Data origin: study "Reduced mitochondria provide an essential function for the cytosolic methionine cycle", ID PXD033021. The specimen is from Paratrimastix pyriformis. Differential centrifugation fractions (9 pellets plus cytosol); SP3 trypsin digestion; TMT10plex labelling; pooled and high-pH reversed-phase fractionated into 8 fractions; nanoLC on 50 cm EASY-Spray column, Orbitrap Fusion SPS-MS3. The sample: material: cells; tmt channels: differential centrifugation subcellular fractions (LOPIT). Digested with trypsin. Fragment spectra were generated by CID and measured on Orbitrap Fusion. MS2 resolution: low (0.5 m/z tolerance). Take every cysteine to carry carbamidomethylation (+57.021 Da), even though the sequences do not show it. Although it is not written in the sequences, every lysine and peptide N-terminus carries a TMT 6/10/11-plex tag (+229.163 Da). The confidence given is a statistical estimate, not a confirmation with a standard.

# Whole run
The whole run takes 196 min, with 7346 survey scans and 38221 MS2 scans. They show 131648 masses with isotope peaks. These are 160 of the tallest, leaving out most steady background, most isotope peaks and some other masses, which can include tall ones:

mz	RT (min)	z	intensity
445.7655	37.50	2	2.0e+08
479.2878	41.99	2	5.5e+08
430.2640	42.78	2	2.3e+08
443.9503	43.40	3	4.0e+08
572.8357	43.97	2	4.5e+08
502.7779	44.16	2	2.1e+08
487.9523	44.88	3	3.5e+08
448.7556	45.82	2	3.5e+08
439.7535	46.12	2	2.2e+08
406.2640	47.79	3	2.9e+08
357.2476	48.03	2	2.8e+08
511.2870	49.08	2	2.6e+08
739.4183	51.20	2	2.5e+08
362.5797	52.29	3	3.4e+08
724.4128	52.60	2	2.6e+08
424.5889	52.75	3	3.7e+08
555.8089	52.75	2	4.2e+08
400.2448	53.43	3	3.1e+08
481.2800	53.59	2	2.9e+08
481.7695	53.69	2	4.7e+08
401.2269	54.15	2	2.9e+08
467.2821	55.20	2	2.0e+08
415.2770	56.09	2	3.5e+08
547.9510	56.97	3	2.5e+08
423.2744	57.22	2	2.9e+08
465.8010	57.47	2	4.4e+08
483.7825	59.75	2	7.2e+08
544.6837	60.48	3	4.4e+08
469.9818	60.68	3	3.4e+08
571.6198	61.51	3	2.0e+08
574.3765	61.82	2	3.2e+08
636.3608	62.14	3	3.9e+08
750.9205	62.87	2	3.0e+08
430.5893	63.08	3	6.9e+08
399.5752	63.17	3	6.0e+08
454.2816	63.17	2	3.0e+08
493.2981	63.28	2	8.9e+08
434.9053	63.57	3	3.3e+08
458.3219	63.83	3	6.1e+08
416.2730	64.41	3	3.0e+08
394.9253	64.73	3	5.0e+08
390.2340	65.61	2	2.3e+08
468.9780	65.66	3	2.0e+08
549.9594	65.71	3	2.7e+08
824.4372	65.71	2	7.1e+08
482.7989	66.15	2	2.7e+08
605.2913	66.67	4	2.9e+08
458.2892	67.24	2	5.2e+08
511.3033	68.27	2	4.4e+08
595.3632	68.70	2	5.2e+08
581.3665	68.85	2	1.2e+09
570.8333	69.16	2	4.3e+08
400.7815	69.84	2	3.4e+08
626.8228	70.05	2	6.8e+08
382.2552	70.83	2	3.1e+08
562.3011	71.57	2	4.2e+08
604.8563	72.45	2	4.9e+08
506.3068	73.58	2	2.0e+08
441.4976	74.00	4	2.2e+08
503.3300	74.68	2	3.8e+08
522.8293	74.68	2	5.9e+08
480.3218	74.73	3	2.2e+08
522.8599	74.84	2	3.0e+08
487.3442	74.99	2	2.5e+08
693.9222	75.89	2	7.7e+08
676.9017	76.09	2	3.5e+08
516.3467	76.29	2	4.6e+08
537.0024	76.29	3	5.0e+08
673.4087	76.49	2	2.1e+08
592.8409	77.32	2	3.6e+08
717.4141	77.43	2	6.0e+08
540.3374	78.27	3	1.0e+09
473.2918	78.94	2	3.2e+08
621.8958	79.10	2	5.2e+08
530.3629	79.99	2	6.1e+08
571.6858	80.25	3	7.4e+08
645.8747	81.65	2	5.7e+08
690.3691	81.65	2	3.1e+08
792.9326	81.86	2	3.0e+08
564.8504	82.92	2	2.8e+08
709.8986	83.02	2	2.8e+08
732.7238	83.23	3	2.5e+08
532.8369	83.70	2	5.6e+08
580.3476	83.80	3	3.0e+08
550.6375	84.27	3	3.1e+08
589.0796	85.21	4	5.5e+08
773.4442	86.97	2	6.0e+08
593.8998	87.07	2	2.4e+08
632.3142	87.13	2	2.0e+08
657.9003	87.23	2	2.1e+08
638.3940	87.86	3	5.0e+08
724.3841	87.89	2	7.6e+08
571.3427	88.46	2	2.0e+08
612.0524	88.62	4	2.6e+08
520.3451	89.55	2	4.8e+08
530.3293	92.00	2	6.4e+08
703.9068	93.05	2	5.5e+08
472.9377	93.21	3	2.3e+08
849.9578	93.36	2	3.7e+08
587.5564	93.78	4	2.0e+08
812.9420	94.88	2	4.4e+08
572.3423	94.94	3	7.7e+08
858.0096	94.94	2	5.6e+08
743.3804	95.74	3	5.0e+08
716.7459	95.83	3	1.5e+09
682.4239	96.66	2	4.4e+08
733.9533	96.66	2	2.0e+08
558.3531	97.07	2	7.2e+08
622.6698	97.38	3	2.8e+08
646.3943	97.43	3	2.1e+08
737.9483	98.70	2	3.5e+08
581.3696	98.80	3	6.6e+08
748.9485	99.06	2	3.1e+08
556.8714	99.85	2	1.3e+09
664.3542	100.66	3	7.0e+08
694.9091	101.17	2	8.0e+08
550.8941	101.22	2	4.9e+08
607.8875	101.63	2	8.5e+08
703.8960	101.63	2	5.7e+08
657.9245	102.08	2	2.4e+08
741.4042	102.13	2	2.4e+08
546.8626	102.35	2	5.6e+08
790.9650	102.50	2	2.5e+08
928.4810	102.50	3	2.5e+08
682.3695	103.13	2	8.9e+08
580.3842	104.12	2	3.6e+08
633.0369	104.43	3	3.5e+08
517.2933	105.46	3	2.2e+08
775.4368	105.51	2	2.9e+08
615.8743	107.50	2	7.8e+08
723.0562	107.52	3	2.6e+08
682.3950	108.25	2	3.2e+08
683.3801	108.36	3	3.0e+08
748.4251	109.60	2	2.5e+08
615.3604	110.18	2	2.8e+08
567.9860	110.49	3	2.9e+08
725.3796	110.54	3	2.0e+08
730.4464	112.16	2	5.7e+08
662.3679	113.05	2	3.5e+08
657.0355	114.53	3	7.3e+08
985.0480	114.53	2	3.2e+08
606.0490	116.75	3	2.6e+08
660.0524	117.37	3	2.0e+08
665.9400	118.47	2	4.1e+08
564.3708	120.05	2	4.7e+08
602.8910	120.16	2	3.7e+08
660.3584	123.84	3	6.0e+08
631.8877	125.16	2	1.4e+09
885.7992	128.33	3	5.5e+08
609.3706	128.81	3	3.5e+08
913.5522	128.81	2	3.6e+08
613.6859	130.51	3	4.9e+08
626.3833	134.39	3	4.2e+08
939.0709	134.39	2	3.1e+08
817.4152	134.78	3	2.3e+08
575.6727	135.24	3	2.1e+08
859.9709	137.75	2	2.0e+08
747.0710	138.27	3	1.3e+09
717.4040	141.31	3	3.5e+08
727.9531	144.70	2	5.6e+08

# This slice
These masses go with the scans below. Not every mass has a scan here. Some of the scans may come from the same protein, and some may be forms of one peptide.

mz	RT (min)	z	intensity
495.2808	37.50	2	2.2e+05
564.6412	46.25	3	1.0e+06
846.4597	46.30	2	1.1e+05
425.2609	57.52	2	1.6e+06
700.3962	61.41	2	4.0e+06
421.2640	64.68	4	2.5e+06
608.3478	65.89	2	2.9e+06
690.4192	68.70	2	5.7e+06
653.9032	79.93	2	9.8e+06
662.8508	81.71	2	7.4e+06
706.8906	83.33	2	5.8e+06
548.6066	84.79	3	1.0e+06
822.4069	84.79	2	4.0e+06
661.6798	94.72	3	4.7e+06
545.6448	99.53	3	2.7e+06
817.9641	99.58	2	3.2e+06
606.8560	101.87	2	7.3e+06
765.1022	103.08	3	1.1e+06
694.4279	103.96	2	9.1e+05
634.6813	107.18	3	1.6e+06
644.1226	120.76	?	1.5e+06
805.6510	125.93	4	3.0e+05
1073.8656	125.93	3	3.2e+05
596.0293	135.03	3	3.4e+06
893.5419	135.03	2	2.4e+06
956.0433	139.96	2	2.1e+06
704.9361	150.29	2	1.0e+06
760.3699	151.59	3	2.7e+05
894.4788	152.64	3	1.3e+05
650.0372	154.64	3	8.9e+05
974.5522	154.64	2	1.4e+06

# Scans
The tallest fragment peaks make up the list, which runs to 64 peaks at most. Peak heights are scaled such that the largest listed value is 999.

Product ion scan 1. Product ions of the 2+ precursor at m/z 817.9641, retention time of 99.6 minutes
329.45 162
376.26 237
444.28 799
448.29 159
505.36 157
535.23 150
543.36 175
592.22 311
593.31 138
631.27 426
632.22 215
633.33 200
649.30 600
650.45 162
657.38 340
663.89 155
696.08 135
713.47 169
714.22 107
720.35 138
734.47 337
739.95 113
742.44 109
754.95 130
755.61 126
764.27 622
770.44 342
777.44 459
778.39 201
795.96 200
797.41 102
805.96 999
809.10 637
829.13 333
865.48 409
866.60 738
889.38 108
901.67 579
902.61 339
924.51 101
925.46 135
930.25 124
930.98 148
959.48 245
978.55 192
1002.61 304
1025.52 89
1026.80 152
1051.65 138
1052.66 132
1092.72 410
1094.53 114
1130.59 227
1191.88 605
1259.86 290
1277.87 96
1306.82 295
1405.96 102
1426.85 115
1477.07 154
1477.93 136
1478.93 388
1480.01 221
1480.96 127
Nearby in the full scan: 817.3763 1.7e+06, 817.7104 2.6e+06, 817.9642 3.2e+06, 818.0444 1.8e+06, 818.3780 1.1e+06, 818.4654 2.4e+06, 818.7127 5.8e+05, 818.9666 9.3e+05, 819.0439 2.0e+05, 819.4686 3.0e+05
Fragment matches: 376.26 [y1] | 505.36 [y2] | 734.47 [y4] | 865.48 [y5] | 978.55 [y6] | 1092.72 [y7] | 1191.88 [y8] | 1306.82 [y9] | 329.45 [b1] | 444.28 [b2] | 543.36 [b3] | 657.38 [b4] | 770.44 [b5] | 901.67 [b6] | 1002.61 [b7] | 1130.59 [b8] | 1259.86 [b9] | 809.10 [p-H2O++] | 902.61 [b6 13C]
What it could be:
#1 VDVNLMTQEK | 99%

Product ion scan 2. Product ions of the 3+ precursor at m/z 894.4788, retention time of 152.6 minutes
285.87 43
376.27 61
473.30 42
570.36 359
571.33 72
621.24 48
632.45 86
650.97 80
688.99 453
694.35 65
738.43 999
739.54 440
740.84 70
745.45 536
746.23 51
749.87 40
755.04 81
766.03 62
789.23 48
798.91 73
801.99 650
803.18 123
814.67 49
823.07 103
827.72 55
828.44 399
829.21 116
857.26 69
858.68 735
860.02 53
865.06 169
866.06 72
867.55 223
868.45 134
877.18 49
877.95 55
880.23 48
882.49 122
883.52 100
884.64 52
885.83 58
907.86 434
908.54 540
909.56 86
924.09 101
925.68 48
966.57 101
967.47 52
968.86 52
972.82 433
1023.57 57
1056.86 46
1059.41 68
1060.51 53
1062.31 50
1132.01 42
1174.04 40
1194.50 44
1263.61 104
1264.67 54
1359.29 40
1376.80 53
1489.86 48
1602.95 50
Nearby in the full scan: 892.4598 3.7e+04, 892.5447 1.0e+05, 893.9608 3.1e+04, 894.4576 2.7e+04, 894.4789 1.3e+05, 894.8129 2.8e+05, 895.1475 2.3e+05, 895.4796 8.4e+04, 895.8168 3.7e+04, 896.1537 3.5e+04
Fragment matches: 376.27 [y1] | 473.30 [y2] | 570.36 [y3] | 285.87 [y3++] | 738.43 [y5] | 867.55 [y6] | 966.57 [y7] | 789.23 [b5] | 1263.61 [b9] | 688.99 [b10++] | 745.45 [b11++] | 801.99 [b12++] | 858.68 [b13++] | 907.86 [b14++] | 972.82 [b15++] | 823.07 [y13-H2O++] | 632.45 [b9++ or a4] | 571.33 [y3 13C] | 739.54 [y5 13C] | 868.45 [y6 13C] | 967.47 [y7 13C] | 1264.67 [b9 13C]
What it could be:
#1 TVDDEDDDEILLLVEPAPPK | 99%

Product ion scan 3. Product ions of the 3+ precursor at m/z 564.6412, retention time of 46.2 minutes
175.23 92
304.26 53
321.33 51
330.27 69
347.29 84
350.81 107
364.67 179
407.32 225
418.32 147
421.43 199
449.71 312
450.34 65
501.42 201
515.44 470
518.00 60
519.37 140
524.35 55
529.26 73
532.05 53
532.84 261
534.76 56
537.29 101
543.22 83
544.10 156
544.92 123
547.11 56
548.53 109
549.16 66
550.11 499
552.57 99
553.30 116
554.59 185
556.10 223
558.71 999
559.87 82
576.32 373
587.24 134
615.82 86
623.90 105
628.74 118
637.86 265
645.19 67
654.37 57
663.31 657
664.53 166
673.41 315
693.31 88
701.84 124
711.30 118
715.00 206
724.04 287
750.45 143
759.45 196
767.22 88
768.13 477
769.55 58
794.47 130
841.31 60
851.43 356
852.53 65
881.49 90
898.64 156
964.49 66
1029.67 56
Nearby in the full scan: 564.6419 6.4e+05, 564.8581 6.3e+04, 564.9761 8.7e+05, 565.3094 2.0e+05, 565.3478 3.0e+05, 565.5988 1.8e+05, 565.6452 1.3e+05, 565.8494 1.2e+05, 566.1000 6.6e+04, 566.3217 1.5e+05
Fragment matches: 175.23 [y1] | 347.29 [y3] | 418.32 [y4] | 519.37 [y5] | 576.32 [y6] | 663.31 [y7] | 794.47 [y8] | 851.43 [y9] | 964.49 [y10] | 321.33 [b4++] | 364.67 [b5++] | 421.43 [b6++] | 898.64 [b7] | 449.71 [b7++] | 1029.67 [b8] | 515.44 [b8++] | 587.24 [b10++] | 637.86 [b11++] | 673.41 [b12++] | 724.04 [b13++] | 759.45 [b14++] | 330.27 [y3-NH3] | 550.11 [b9-H2O++] | 715.00 [b13-H2O++] | 750.45 [b14-H2O++] | 852.53 [y9 13C]
What it could be:
#1 RPASSLGMSGTATAR | 99%

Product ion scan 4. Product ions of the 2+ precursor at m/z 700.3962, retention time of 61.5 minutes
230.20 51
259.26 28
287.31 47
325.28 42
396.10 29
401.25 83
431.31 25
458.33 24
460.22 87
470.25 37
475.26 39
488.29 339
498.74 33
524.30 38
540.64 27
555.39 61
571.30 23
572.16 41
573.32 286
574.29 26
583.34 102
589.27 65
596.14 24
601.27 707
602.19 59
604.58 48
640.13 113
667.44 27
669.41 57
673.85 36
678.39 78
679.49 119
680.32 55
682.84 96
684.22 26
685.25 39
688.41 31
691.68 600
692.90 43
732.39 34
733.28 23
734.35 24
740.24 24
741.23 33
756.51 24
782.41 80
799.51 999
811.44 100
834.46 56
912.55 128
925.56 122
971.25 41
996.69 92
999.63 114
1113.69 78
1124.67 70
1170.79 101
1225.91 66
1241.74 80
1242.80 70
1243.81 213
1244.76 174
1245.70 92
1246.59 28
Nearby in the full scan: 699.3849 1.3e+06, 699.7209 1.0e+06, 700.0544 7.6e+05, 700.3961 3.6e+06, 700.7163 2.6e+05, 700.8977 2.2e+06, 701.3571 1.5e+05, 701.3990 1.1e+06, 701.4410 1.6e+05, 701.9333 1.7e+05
Fragment matches: 475.26 [y4] | 589.27 [y5] | 799.51 [y7] | 912.55 [y8] | 999.63 [y9] | 1113.69 [y10] | 287.31 [b1] | 401.25 [b2] | 488.29 [b3] | 601.27 [b4] | 811.44 [b6] | 925.56 [b7] | 996.69 [b8] | 1124.67 [b9] | 458.33 [y4-NH3] | 571.30 [y5-H2O] | 782.41 [y7-NH3] | 470.25 [b3-H2O] | 583.34 [b4-H2O] | 460.22 [a3] | 573.32 [a4] | 691.68 [p-H2O++] | 602.19 [b4 13C]
What it could be:
#1 GNSIPLNAQTR | 99%

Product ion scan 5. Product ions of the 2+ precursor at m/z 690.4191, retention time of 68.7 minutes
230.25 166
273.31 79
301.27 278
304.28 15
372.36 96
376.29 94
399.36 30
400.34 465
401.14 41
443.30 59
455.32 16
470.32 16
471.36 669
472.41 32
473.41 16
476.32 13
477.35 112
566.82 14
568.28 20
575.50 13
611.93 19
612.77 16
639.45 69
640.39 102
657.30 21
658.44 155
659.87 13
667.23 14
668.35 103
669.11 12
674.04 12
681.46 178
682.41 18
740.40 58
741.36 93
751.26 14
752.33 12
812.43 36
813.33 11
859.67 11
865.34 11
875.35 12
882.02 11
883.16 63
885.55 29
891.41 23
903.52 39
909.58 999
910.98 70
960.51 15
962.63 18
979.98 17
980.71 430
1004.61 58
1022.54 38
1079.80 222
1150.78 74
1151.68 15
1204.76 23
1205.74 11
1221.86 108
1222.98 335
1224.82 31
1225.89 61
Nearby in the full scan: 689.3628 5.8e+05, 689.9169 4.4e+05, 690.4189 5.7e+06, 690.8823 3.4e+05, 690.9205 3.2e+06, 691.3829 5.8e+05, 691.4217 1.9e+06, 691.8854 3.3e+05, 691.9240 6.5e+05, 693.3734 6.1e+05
Fragment matches: 376.29 [y1] | 477.35 [y2] | 640.39 [y3] | 741.36 [y4] | 812.43 [y5] | 909.58 [y6] | 980.71 [y7] | 1079.80 [y8] | 301.27 [b1] | 400.34 [b2] | 471.36 [b3] | 568.28 [b4] | 639.45 [b5] | 740.40 [b6] | 903.52 [b7] | 1004.61 [b8] | 885.55 [b7-H2O] | 273.31 [a1] | 372.36 [a2] | 443.30 [a3] | 681.46 [p-H2O++] | 401.14 [b2 13C] | 472.41 [b3 13C] | 813.33 [y5 13C]
What it could be:
#1 AVAPATYTK | 99%

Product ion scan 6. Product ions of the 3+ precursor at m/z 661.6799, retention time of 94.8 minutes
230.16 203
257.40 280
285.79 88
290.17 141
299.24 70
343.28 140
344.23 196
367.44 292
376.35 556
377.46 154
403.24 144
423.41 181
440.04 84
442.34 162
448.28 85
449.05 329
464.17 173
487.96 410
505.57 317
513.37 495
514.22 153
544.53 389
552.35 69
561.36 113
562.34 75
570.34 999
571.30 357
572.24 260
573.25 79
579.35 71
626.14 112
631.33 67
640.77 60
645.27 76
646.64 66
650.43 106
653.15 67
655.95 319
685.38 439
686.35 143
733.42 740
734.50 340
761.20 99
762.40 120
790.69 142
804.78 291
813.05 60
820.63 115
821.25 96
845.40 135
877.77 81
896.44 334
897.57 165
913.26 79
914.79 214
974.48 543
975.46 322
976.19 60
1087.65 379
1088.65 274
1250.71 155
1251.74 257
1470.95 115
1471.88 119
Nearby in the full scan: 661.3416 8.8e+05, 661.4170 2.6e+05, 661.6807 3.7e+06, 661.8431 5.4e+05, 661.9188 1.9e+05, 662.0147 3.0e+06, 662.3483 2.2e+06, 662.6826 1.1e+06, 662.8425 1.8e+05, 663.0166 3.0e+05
Fragment matches: 376.35 [y1] | 513.37 [y2] | 257.40 [y2++] | 570.34 [y3] | 285.79 [y3++] | 733.42 [y4] | 367.44 [y4++] | 896.44 [y5] | 449.05 [y5++] | 505.57 [y6++] | 820.63 [y11++] | 344.23 [b1] | 685.38 [b4] | 343.28 [b4++] | 845.40 [b5] | 974.48 [b6] | 487.96 [b6++] | 1087.65 [b7] | 544.53 [b7++] | 1250.71 [b8] | 626.14 [b8++] | 804.78 [b11++] | 552.35 [y3-H2O] | 640.77 [y8-H2O++] | 655.95 [p-H2O+++] | 377.46 [y1 13C] | 514.22 [y2 13C] | 571.30 [y3 13C] | 686.35 [b4 13C] | 734.50 [y4 13C] | 897.57 [y5 13C] | 975.46 [b6 13C] | 1088.65 [b7 13C]
What it could be:
#1 NPMICELYYGHK | 99%

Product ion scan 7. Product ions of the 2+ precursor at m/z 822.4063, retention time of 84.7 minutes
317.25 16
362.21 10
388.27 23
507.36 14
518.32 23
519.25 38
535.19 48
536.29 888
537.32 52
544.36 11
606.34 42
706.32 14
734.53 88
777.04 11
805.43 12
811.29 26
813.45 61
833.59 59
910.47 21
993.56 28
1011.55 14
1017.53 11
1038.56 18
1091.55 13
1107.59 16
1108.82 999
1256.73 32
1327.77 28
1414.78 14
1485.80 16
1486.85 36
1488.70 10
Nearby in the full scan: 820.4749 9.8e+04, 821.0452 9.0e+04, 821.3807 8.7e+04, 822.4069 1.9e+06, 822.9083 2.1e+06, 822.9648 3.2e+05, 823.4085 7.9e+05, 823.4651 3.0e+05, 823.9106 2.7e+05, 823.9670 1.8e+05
Fragment matches: 536.29 [y4] | 811.29 [y6] | 910.47 [y7] | 1256.73 [y10] | 1327.77 [y11] | 317.25 [b1] | 388.27 [b2] | 535.19 [b3] | 606.34 [b4] | 734.53 [b5] | 833.59 [b6] | 993.56 [b7] | 1108.82 [b8] | 519.25 [y4-NH3] | 507.36 [a3] | 813.45 [p-H2O++] | 537.32 [y4 13C]
What it could be:
#1 SAFAQVCDPYTR | 99%

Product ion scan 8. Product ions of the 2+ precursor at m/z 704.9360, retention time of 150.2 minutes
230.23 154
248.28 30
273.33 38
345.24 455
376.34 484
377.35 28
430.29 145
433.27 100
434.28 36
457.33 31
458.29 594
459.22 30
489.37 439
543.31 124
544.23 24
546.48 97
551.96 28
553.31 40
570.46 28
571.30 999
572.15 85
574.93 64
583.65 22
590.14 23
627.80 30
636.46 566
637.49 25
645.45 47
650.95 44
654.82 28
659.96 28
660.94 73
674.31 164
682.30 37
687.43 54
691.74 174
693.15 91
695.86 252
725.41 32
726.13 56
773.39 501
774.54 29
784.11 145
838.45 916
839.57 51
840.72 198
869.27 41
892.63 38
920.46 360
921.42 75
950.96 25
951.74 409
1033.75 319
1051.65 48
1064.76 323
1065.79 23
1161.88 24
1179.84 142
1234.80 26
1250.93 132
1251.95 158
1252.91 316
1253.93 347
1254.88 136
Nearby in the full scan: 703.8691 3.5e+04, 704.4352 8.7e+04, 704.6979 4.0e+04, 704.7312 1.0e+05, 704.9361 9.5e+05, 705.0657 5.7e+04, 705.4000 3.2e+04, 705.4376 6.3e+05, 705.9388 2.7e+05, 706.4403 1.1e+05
Fragment matches: 376.34 [y1] | 489.37 [y2] | 636.46 [y3] | 838.45 [y5] | 951.74 [y6] | 1064.76 [y7] | 345.24 [b1] | 458.29 [b2] | 571.30 [b3] | 773.39 [b5] | 920.46 [b6] | 1033.75 [b7] | 553.31 [b3-H2O] | 430.29 [a2] | 543.31 [a3] | 892.63 [a6] | 695.86 [p-H2O++] | 377.35 [y1 13C] | 459.22 [b2 13C] | 572.15 [b3 13C] | 637.49 [y3 13C] | 774.54 [b5 13C] | 839.57 [y5 13C] | 921.42 [b6 13C] | 1065.79 [y7 13C]
What it could be:
#1 DLIMAFLK | 99%

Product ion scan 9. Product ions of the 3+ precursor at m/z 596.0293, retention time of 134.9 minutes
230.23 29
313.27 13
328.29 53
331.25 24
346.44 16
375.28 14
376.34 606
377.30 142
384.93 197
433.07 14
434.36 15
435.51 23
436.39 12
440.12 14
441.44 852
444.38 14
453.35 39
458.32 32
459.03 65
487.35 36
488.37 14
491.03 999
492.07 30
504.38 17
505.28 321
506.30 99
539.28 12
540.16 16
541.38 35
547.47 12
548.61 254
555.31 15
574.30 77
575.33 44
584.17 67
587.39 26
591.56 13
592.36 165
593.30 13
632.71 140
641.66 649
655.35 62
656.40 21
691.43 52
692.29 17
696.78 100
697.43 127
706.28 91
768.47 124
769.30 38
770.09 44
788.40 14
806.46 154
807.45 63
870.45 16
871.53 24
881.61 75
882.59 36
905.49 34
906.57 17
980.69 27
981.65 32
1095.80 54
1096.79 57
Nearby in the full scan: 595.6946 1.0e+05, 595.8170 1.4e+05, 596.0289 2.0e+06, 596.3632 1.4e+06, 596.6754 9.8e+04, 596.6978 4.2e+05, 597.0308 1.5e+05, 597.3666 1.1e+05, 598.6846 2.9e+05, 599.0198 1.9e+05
Fragment matches: 376.34 [y1] | 505.28 [y2] | 592.36 [y3] | 691.43 [y4] | 806.46 [y5] | 905.49 [y6] | 453.35 [y6++] | 331.25 [b1] | 541.38 [b3] | 655.35 [b4] | 768.47 [b5] | 384.93 [b5++] | 881.61 [b6] | 441.44 [b6++] | 980.69 [b7] | 491.03 [b7++] | 1095.80 [b8] | 548.61 [b8++] | 641.66 [b10++] | 706.28 [b11++] | 487.35 [y2-H2O] | 574.30 [y3-H2O] | 632.71 [b10-H2O++] | 696.78 [b11-H2O++] | 377.30 [y1 13C] | 488.37 [y2-H2O 13C] | 506.30 [y2 13C] | 593.30 [y3 13C] | 656.40 [b4 13C] | 692.29 [y4 13C] | 769.30 [b5 13C] | 807.45 [y5 13C] | 882.59 [b6 13C] | 906.57 [y6 13C]
What it could be:
#1 TPINLLVDVSEK | 99%

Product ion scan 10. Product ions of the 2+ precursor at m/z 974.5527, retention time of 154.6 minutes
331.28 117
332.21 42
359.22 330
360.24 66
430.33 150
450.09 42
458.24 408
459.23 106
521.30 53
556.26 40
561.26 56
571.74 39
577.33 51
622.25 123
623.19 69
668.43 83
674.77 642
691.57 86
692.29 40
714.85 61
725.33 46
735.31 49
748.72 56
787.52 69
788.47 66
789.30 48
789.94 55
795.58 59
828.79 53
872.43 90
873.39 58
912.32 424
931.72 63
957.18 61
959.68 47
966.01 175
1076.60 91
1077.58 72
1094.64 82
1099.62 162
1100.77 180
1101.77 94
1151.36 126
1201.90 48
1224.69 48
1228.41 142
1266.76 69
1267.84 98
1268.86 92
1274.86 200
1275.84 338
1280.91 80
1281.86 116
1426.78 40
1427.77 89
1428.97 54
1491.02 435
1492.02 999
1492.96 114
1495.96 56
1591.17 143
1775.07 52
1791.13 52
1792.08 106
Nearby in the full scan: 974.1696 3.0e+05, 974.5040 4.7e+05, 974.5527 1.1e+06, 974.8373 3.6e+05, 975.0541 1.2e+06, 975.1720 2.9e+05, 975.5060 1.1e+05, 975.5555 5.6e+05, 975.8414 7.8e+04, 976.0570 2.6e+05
Fragment matches: 561.26 [y5] | 674.77 [y6] | 1076.60 [y10] | 1280.91 [y12] | 1491.02 [y14] | 795.58 [y15++] | 359.22 [b1] | 458.24 [b2] | 668.43 [b4] | 725.33 [b5] | 872.43 [b6] | 959.68 [b7] | 1274.86 [b10] | 331.28 [a1] | 430.33 [a2] | 931.72 [a7] | 360.24 [b1 13C] | 459.23 [b2 13C] | 873.39 [b6 13C] | 1077.58 [y10 13C]
What it could be:
#1 EVPLGFSTVDLSSVLR | 99%

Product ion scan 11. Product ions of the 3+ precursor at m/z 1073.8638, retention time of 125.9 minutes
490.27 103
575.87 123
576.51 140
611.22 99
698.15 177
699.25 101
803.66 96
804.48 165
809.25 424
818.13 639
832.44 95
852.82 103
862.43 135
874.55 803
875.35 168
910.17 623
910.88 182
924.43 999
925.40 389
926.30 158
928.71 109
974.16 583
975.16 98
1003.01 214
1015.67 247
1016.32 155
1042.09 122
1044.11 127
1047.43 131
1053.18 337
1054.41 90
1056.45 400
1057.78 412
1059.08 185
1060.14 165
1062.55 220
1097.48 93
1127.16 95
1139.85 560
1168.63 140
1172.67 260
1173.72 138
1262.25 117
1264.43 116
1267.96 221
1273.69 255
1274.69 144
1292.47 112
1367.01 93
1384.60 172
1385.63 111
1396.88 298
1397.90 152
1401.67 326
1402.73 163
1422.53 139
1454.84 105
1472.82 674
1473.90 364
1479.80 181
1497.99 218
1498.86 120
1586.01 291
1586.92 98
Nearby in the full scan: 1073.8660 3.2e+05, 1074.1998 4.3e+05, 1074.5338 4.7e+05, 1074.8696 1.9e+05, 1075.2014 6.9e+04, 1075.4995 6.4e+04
Fragment matches: 611.22 [y5] | 924.43 [y8] | 1172.67 [y10] | 1273.69 [y11] | 1401.67 [y12] | 1472.82 [y13] | 1586.01 [y14] | 1292.47 [y25++] | 1422.53 [y27++] | 490.27 [b2] | 1168.63 [b10] | 1267.96 [b11] | 1396.88 [b12] | 1497.99 [b13] | 818.13 [b14++] | 874.55 [b15++] | 910.17 [b16++] | 974.16 [b17++] | 1454.84 [y13-H2O] | 1479.80 [b13-H2O] | 809.25 [b14-H2O++] | 1015.67 [b18-H2O++] | 1139.85 [b20-H2O++] | 925.40 [y8 13C] | 1173.72 [y10 13C] | 1274.69 [y11 13C] | 1397.90 [b12 13C] | 1402.73 [y12 13C] | 1473.90 [y13 13C] | 1498.86 [b13 13C] | 1586.92 [y14 13C]
What it could be:
#1 FLFGGTGSTAVETHLAQTTFPESGYSER | 99%

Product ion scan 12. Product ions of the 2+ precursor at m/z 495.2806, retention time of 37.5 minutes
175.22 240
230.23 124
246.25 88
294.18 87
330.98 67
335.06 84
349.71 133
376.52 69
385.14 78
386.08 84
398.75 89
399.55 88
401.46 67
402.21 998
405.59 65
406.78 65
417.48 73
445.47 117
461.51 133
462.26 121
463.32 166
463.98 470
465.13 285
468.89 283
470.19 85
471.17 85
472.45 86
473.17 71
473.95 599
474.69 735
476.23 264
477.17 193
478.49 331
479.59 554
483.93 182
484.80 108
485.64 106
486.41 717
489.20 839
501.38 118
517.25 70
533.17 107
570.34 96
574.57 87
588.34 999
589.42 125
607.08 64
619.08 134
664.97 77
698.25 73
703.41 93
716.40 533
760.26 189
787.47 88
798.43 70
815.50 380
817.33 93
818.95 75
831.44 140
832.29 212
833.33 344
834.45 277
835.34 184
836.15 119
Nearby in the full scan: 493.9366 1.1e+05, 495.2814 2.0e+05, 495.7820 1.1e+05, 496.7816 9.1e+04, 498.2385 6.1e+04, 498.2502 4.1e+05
Fragment matches: 175.22 [y1] | 489.20 [y4] | 588.34 [y5] | 703.41 [y6] | 501.38 [b3] | 716.40 [b5] | 815.50 [b6] | 698.25 [b5-H2O] | 798.43 [b6-NH3] | 473.17 [a3] | 787.47 [a6] | 402.21 [y3 or b2] | 570.34 [b4-H2O or y5-H2O] | 486.41 [p-H2O++] | 589.42 [y5 13C]
What it could be:
#1 GDVSQVR | 98%

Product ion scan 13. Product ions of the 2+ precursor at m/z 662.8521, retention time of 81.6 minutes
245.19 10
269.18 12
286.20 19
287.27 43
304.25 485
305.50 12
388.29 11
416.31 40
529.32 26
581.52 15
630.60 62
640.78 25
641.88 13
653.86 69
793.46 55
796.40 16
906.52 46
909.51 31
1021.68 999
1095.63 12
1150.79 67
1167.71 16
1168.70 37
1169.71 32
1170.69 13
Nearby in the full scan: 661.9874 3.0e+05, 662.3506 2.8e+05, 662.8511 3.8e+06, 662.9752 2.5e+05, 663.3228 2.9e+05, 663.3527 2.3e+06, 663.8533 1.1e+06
Fragment matches: 304.25 [y2] | 909.51 [y7] | 416.31 [b2] | 529.32 [b3] | 630.60 [b4] | 793.46 [b5] | 906.52 [b6] | 1021.68 [b7] | 1150.79 [b8] | 388.29 [a2] | 653.86 [p-H2O++]
What it could be:
#1 GELTYLDER | 99%

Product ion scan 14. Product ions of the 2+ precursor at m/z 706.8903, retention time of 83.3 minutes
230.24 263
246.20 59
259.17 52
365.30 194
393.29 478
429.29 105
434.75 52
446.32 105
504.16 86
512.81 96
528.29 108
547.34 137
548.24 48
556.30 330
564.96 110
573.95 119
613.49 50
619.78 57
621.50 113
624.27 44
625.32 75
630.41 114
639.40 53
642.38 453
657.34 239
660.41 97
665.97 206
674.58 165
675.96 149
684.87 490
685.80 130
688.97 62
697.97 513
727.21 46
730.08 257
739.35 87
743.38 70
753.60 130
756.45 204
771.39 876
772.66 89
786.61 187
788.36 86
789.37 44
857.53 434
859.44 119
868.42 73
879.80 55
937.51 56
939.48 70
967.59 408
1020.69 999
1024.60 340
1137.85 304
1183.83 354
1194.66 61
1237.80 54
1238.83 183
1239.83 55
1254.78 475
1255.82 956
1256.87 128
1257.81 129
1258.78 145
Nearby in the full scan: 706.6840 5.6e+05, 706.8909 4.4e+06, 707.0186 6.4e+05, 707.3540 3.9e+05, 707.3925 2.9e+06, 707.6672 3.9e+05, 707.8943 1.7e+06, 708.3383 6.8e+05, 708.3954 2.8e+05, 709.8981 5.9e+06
Fragment matches: 446.32 [y4] | 642.38 [y6] | 756.45 [y7] | 857.53 [y8] | 1020.69 [y9] | 393.29 [b1] | 556.30 [b2] | 657.34 [b3] | 771.39 [b4] | 868.42 [b5] | 967.59 [b6] | 1024.60 [b7] | 1238.83 [b9] | 259.17 [y2-NH3] | 625.32 [y6-NH3] | 639.40 [b3-H2O] | 365.30 [a1] | 743.38 [a4] | 939.48 [a6] | 429.29 [y4-NH3 or y8++] | 528.29 [a2 or y5-NH3] | 697.97 [p-H2O++] | 1239.83 [b9 13C]
What it could be:
#1 YYTNPVGLTR | 99%

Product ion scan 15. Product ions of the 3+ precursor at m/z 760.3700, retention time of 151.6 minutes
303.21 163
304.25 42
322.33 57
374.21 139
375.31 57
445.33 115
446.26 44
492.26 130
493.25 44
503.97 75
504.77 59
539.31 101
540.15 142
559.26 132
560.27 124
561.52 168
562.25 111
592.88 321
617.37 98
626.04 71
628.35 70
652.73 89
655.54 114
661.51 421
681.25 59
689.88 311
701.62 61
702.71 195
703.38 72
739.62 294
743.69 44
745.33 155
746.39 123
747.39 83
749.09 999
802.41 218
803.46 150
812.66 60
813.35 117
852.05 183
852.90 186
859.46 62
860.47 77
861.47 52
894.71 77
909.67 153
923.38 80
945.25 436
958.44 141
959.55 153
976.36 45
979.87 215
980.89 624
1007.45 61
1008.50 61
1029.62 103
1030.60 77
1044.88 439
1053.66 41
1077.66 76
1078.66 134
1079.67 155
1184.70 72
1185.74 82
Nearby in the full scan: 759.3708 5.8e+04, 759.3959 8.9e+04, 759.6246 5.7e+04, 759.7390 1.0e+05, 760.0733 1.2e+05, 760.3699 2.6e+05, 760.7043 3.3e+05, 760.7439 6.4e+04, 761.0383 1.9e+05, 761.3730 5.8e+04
Fragment matches: 322.33 [y2] | 492.26 [y4] | 655.54 [y5] | 802.41 [y6] | 958.44 [y8] | 1029.62 [y9] | 617.37 [b4] | 745.33 [b6] | 626.04 [b10++] | 661.51 [b11++] | 689.88 [b12++] | 739.62 [b13++] | 813.35 [b14++] | 923.38 [b16++] | 979.87 [b17++] | 652.73 [y11++ or b11-H2O++] | 493.25 [y4 13C] | 1030.60 [y9 13C]
What it could be:
#1 DTNGAGDN[+0.9840]FQAGVFYGLFR | 40%
#2 DTNGAGDNFQ[+0.9840]AGVFYGLFR | 15%
#3 DTN[+0.9840]GAGDNFQAGVFYGLFR | 10%
#4 another sequence or form | 35%
The site of the modification is ambiguous.

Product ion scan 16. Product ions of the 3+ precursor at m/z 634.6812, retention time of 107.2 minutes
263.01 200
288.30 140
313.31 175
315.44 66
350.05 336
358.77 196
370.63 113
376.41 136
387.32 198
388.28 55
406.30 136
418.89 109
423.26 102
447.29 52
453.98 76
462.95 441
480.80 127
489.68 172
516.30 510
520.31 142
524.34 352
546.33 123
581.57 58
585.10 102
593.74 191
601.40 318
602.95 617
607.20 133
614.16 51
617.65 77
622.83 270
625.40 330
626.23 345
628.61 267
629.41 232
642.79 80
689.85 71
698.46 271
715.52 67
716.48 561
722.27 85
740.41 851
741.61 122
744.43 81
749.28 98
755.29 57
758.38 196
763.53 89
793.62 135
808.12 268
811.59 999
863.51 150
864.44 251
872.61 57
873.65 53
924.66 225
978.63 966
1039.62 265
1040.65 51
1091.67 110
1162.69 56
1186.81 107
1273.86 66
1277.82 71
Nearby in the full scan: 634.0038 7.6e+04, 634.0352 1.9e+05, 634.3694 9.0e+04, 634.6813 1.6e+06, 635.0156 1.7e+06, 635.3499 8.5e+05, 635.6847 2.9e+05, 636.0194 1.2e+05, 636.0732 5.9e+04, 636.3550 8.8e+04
Fragment matches: 288.30 [y2] | 387.32 [y3] | 524.34 [y4] | 263.01 [y4++] | 625.40 [y5] | 313.31 [y5++] | 740.41 [y6] | 811.59 [y7] | 406.30 [y7++] | 924.66 [y8] | 462.95 [y8++] | 1039.62 [y9] | 520.31 [y9++] | 1186.81 [y10] | 593.74 [y10++] | 1273.86 [y11] | 516.30 [b3] | 315.44 [b4++] | 716.48 [b5] | 358.77 [b5++] | 863.51 [b6] | 978.63 [b7] | 489.68 [b7++] | 1091.67 [b8] | 546.33 [b8++] | 1162.69 [b9] | 1277.82 [b10] | 689.85 [b11++] | 808.12 [b13++] | 864.44 [b14++] | 453.98 [y8-H2O++] | 698.46 [b5-H2O] | 480.80 [b7-H2O++] | 601.40 [a4] | 758.38 [b12++ or y13++] | 1040.65 [y9 13C]
What it could be:
#1 GTQLSFDLADTHVLR | 99%

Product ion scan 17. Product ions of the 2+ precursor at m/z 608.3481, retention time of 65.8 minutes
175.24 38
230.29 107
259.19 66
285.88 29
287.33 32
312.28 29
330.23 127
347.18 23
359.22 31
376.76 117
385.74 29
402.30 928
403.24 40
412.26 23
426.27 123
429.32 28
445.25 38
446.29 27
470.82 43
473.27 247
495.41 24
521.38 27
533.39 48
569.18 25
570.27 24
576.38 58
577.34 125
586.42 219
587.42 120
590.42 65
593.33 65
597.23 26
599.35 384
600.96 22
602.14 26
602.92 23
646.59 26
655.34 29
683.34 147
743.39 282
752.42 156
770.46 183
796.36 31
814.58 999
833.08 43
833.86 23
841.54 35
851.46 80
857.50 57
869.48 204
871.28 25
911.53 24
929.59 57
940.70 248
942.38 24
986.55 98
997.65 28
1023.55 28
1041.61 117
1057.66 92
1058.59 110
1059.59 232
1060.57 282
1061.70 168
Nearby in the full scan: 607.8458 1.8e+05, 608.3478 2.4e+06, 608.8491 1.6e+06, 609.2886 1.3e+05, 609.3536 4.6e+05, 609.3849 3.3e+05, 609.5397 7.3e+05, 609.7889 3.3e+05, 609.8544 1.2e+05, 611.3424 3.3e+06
Fragment matches: 175.24 [y1] | 347.18 [y3] | 533.39 [y5] | 743.39 [y7] | 814.58 [y8] | 929.59 [y9] | 287.33 [b1] | 402.30 [b2] | 473.27 [b3] | 683.34 [b5] | 770.46 [b6] | 869.48 [b7] | 940.70 [b8] | 1041.61 [b9] | 330.23 [y3-NH3] | 429.32 [y4-NH3] | 911.53 [y9-H2O] | 752.42 [b6-H2O] | 851.46 [b7-H2O] | 1023.55 [b9-H2O] | 445.25 [a3] | 841.54 [a7] | 599.35 [p-H2O++] | 403.24 [b2 13C]
What it could be:
#1 GDAPLSVATR | 99%

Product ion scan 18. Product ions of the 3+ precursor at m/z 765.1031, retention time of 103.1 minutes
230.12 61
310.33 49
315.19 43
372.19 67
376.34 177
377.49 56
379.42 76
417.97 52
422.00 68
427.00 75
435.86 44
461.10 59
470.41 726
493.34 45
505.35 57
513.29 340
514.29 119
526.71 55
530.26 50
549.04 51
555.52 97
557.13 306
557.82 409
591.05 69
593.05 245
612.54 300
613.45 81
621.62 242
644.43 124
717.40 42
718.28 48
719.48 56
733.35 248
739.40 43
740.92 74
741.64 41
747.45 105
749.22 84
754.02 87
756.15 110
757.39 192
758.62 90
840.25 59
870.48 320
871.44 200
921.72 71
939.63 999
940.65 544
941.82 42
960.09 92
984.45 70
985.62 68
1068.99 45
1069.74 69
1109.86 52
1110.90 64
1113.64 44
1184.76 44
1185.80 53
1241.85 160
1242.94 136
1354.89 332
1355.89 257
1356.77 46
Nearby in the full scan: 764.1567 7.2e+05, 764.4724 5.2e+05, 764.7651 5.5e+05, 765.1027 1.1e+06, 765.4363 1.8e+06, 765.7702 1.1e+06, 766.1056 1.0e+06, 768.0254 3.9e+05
Fragment matches: 376.34 [y1] | 612.54 [y3] | 741.64 [y4] | 422.00 [y5++] | 939.63 [y6] | 470.41 [y6++] | 1109.86 [y8] | 555.52 [y8++] | 591.05 [y9++] | 530.26 [b3] | 644.43 [b4] | 757.39 [b5] | 870.48 [b6] | 984.45 [b7] | 1113.64 [b8] | 557.13 [b8++] | 1184.76 [b9] | 593.05 [b9++] | 1241.85 [b10] | 621.62 [b10++] | 1354.89 [b11] | 921.72 [y6-H2O] | 739.40 [b5-H2O] | 513.29 [y2 or y12+++] | 377.49 [y1 13C] | 613.45 [y3 13C] | 871.44 [b6 13C] | 940.65 [y6 13C] | 1242.94 [b10 13C] | 1355.89 [b11 13C]
What it could be:
#1 TAQNLLNEAGLPTEVHK | 99%

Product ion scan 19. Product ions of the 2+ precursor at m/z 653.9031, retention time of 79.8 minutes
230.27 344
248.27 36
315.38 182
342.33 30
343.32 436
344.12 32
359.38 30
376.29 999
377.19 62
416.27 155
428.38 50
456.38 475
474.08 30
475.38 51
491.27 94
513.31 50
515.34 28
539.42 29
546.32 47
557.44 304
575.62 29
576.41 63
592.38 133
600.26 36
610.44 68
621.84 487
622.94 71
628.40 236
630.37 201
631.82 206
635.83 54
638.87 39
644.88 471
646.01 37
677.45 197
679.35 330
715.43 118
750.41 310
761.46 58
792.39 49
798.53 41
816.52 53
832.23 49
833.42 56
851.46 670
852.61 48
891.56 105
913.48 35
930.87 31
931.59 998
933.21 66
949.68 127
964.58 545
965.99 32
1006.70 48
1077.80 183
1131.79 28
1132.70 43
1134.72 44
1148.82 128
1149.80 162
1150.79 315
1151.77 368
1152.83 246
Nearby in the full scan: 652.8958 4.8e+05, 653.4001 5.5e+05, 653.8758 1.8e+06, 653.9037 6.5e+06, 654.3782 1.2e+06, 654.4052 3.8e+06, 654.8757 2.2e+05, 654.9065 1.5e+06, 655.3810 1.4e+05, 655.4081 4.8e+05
Fragment matches: 376.29 [y1] | 491.27 [y2] | 592.38 [y3] | 679.35 [y4] | 750.41 [y5] | 851.46 [y6] | 964.58 [y7] | 343.32 [b1] | 456.38 [b2] | 557.44 [b3] | 628.40 [b4] | 715.43 [b5] | 816.52 [b6] | 931.59 [b7] | 833.42 [y6-H2O] | 539.42 [b3-H2O] | 610.44 [b4-H2O] | 798.53 [b6-H2O] | 913.48 [b7-H2O] | 315.38 [a1] | 428.38 [a2] | 644.88 [p-H2O++] | 377.19 [y1 13C] | 852.61 [y6 13C]
What it could be:
#1 LLTASTDK | 99%

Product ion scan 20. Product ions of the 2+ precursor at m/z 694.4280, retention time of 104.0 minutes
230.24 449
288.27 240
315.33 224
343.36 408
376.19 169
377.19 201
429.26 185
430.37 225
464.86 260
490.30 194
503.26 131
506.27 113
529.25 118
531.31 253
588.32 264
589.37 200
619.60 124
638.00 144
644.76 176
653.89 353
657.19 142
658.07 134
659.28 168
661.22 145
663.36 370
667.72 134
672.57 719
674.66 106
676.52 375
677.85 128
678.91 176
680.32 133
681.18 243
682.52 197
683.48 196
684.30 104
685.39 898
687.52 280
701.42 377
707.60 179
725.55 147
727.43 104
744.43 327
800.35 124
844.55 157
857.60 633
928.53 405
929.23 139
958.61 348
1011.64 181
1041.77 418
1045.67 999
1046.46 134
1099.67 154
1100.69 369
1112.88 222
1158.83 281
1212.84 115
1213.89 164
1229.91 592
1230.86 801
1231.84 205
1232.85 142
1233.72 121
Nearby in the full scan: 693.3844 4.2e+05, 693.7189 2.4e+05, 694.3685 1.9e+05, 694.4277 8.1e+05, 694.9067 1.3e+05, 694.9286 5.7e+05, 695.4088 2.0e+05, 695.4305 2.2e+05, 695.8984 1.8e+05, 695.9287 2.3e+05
Fragment matches: 701.42 [y7] | 800.35 [y8] | 857.60 [y9] | 958.61 [y10] | 1045.67 [y11] | 343.36 [b1] | 430.37 [b2] | 588.32 [b4] | 687.52 [b5] | 744.43 [b6] | 928.53 [b8] | 1041.77 [b9] | 1112.88 [b10] | 1213.89 [b11] | 315.33 [a1] | 503.26 [a3] | 531.31 [y5 or b3] | 685.39 [p-H2O++]
What it could be:
#1 LSTGVGLALATR | 99%

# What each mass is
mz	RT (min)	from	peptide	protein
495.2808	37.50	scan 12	GDVSQVR	C2 domain-containing protein (A0ABQ8UQL4)
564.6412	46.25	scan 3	RPASSLGMSGTATAR	C2 domain-containing protein (A0ABQ8UQL4)
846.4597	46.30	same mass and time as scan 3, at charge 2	RPASSLGMSGTATAR	C2 domain-containing protein (A0ABQ8UQL4)
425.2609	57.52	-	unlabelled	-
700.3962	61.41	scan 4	GNSIPLNAQTR	Adenosine kinase (A0ABQ8UTT9)
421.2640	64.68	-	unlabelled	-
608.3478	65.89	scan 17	GDAPLSVATR	Adenosine kinase (A0ABQ8UTT9)
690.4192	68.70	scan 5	AVAPATYTK	C2 domain-containing protein (A0ABQ8UQL4)
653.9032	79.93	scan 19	LLTASTDK	66 kDa stress protein (A0ABQ8UDW7)
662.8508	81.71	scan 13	GELTYLDER	66 kDa stress protein (A0ABQ8UDW7)
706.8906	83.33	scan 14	YYTNPVGLTR	C2 domain-containing protein (A0ABQ8UQL4)
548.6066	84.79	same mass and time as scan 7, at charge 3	SAFAQVCDPYTR	C2 domain-containing protein (A0ABQ8UQL4)
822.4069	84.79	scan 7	SAFAQVCDPYTR	C2 domain-containing protein (A0ABQ8UQL4)
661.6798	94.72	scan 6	NPMICELYYGHK	66 kDa stress protein (A0ABQ8UDW7)
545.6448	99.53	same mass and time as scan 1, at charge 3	VDVNLMTQEK	C2 domain-containing protein (A0ABQ8UQL4)
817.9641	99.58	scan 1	VDVNLMTQEK	C2 domain-containing protein (A0ABQ8UQL4)
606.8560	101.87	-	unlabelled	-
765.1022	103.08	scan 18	TAQNLLNEAGLPTEVHK	C2 domain-containing protein (A0ABQ8UQL4)
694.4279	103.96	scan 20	LSTGVGLALATR	Sam50 (M4QSX0)
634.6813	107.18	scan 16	GTQLSFDLADTHVLR	Adenosine kinase (A0ABQ8UTT9)
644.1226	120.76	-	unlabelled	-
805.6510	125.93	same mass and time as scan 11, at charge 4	FLFGGTGSTAVETHLAQTTFPESGYSER	Sam50 (M4QSX0)
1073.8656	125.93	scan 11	FLFGGTGSTAVETHLAQTTFPESGYSER	Sam50 (M4QSX0)
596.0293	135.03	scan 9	TPINLLVDVSEK	Sam50 (M4QSX0)
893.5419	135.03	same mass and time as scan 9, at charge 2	TPINLLVDVSEK	Sam50 (M4QSX0)
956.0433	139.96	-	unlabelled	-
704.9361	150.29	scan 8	DLIMAFLK	Adenosine kinase (A0ABQ8UTT9)
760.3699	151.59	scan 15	DTNGAGDN[+0.9840]FQAGVFYGLFR (only a guess)	Adenosine kinase (A0ABQ8UTT9), if the peptide is right
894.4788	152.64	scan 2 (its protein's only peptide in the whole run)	TVDDEDDDEILLLVEPAPPK	Uncharacterized protein (A0ABQ8UKM1) (rests on one peptide)
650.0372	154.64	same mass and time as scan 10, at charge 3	EVPLGFSTVDLSSVLR	C2 domain-containing protein (A0ABQ8UQL4)
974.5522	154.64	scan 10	EVPLGFSTVDLSSVLR	C2 domain-containing protein (A0ABQ8UQL4)

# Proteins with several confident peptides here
- Scans 1, 3, 5, 7, 10, 12, 14 and 18: 8 peptides of C2 domain-containing protein (PAPYR_5047, A0ABQ8UQL4). These scans cover residues 18-24, 137-146, 388-404, 672-683, 739-754 and 783-816 of its 950 residues.
- Scans 4, 8, 16 and 17: 4 peptides of Adenosine kinase (PAPYR_2824, A0ABQ8UTT9). These scans cover residues 96-106, 226-235, 245-259 and 263-270 of its 533 residues. Scan 15 may belong here too.
- Scans 6, 13 and 19: 3 peptides of 66 kDa stress protein (PAPYR_7078, A0ABQ8UDW7). These scans cover residues 46-57, 250-257 and 302-310 of its 651 residues.
- Scans 9, 11 and 20: 3 peptides of Sam50 (M4QSX0). These scans cover residues 87-98, 176-203 and 478-489 of its 513 residues.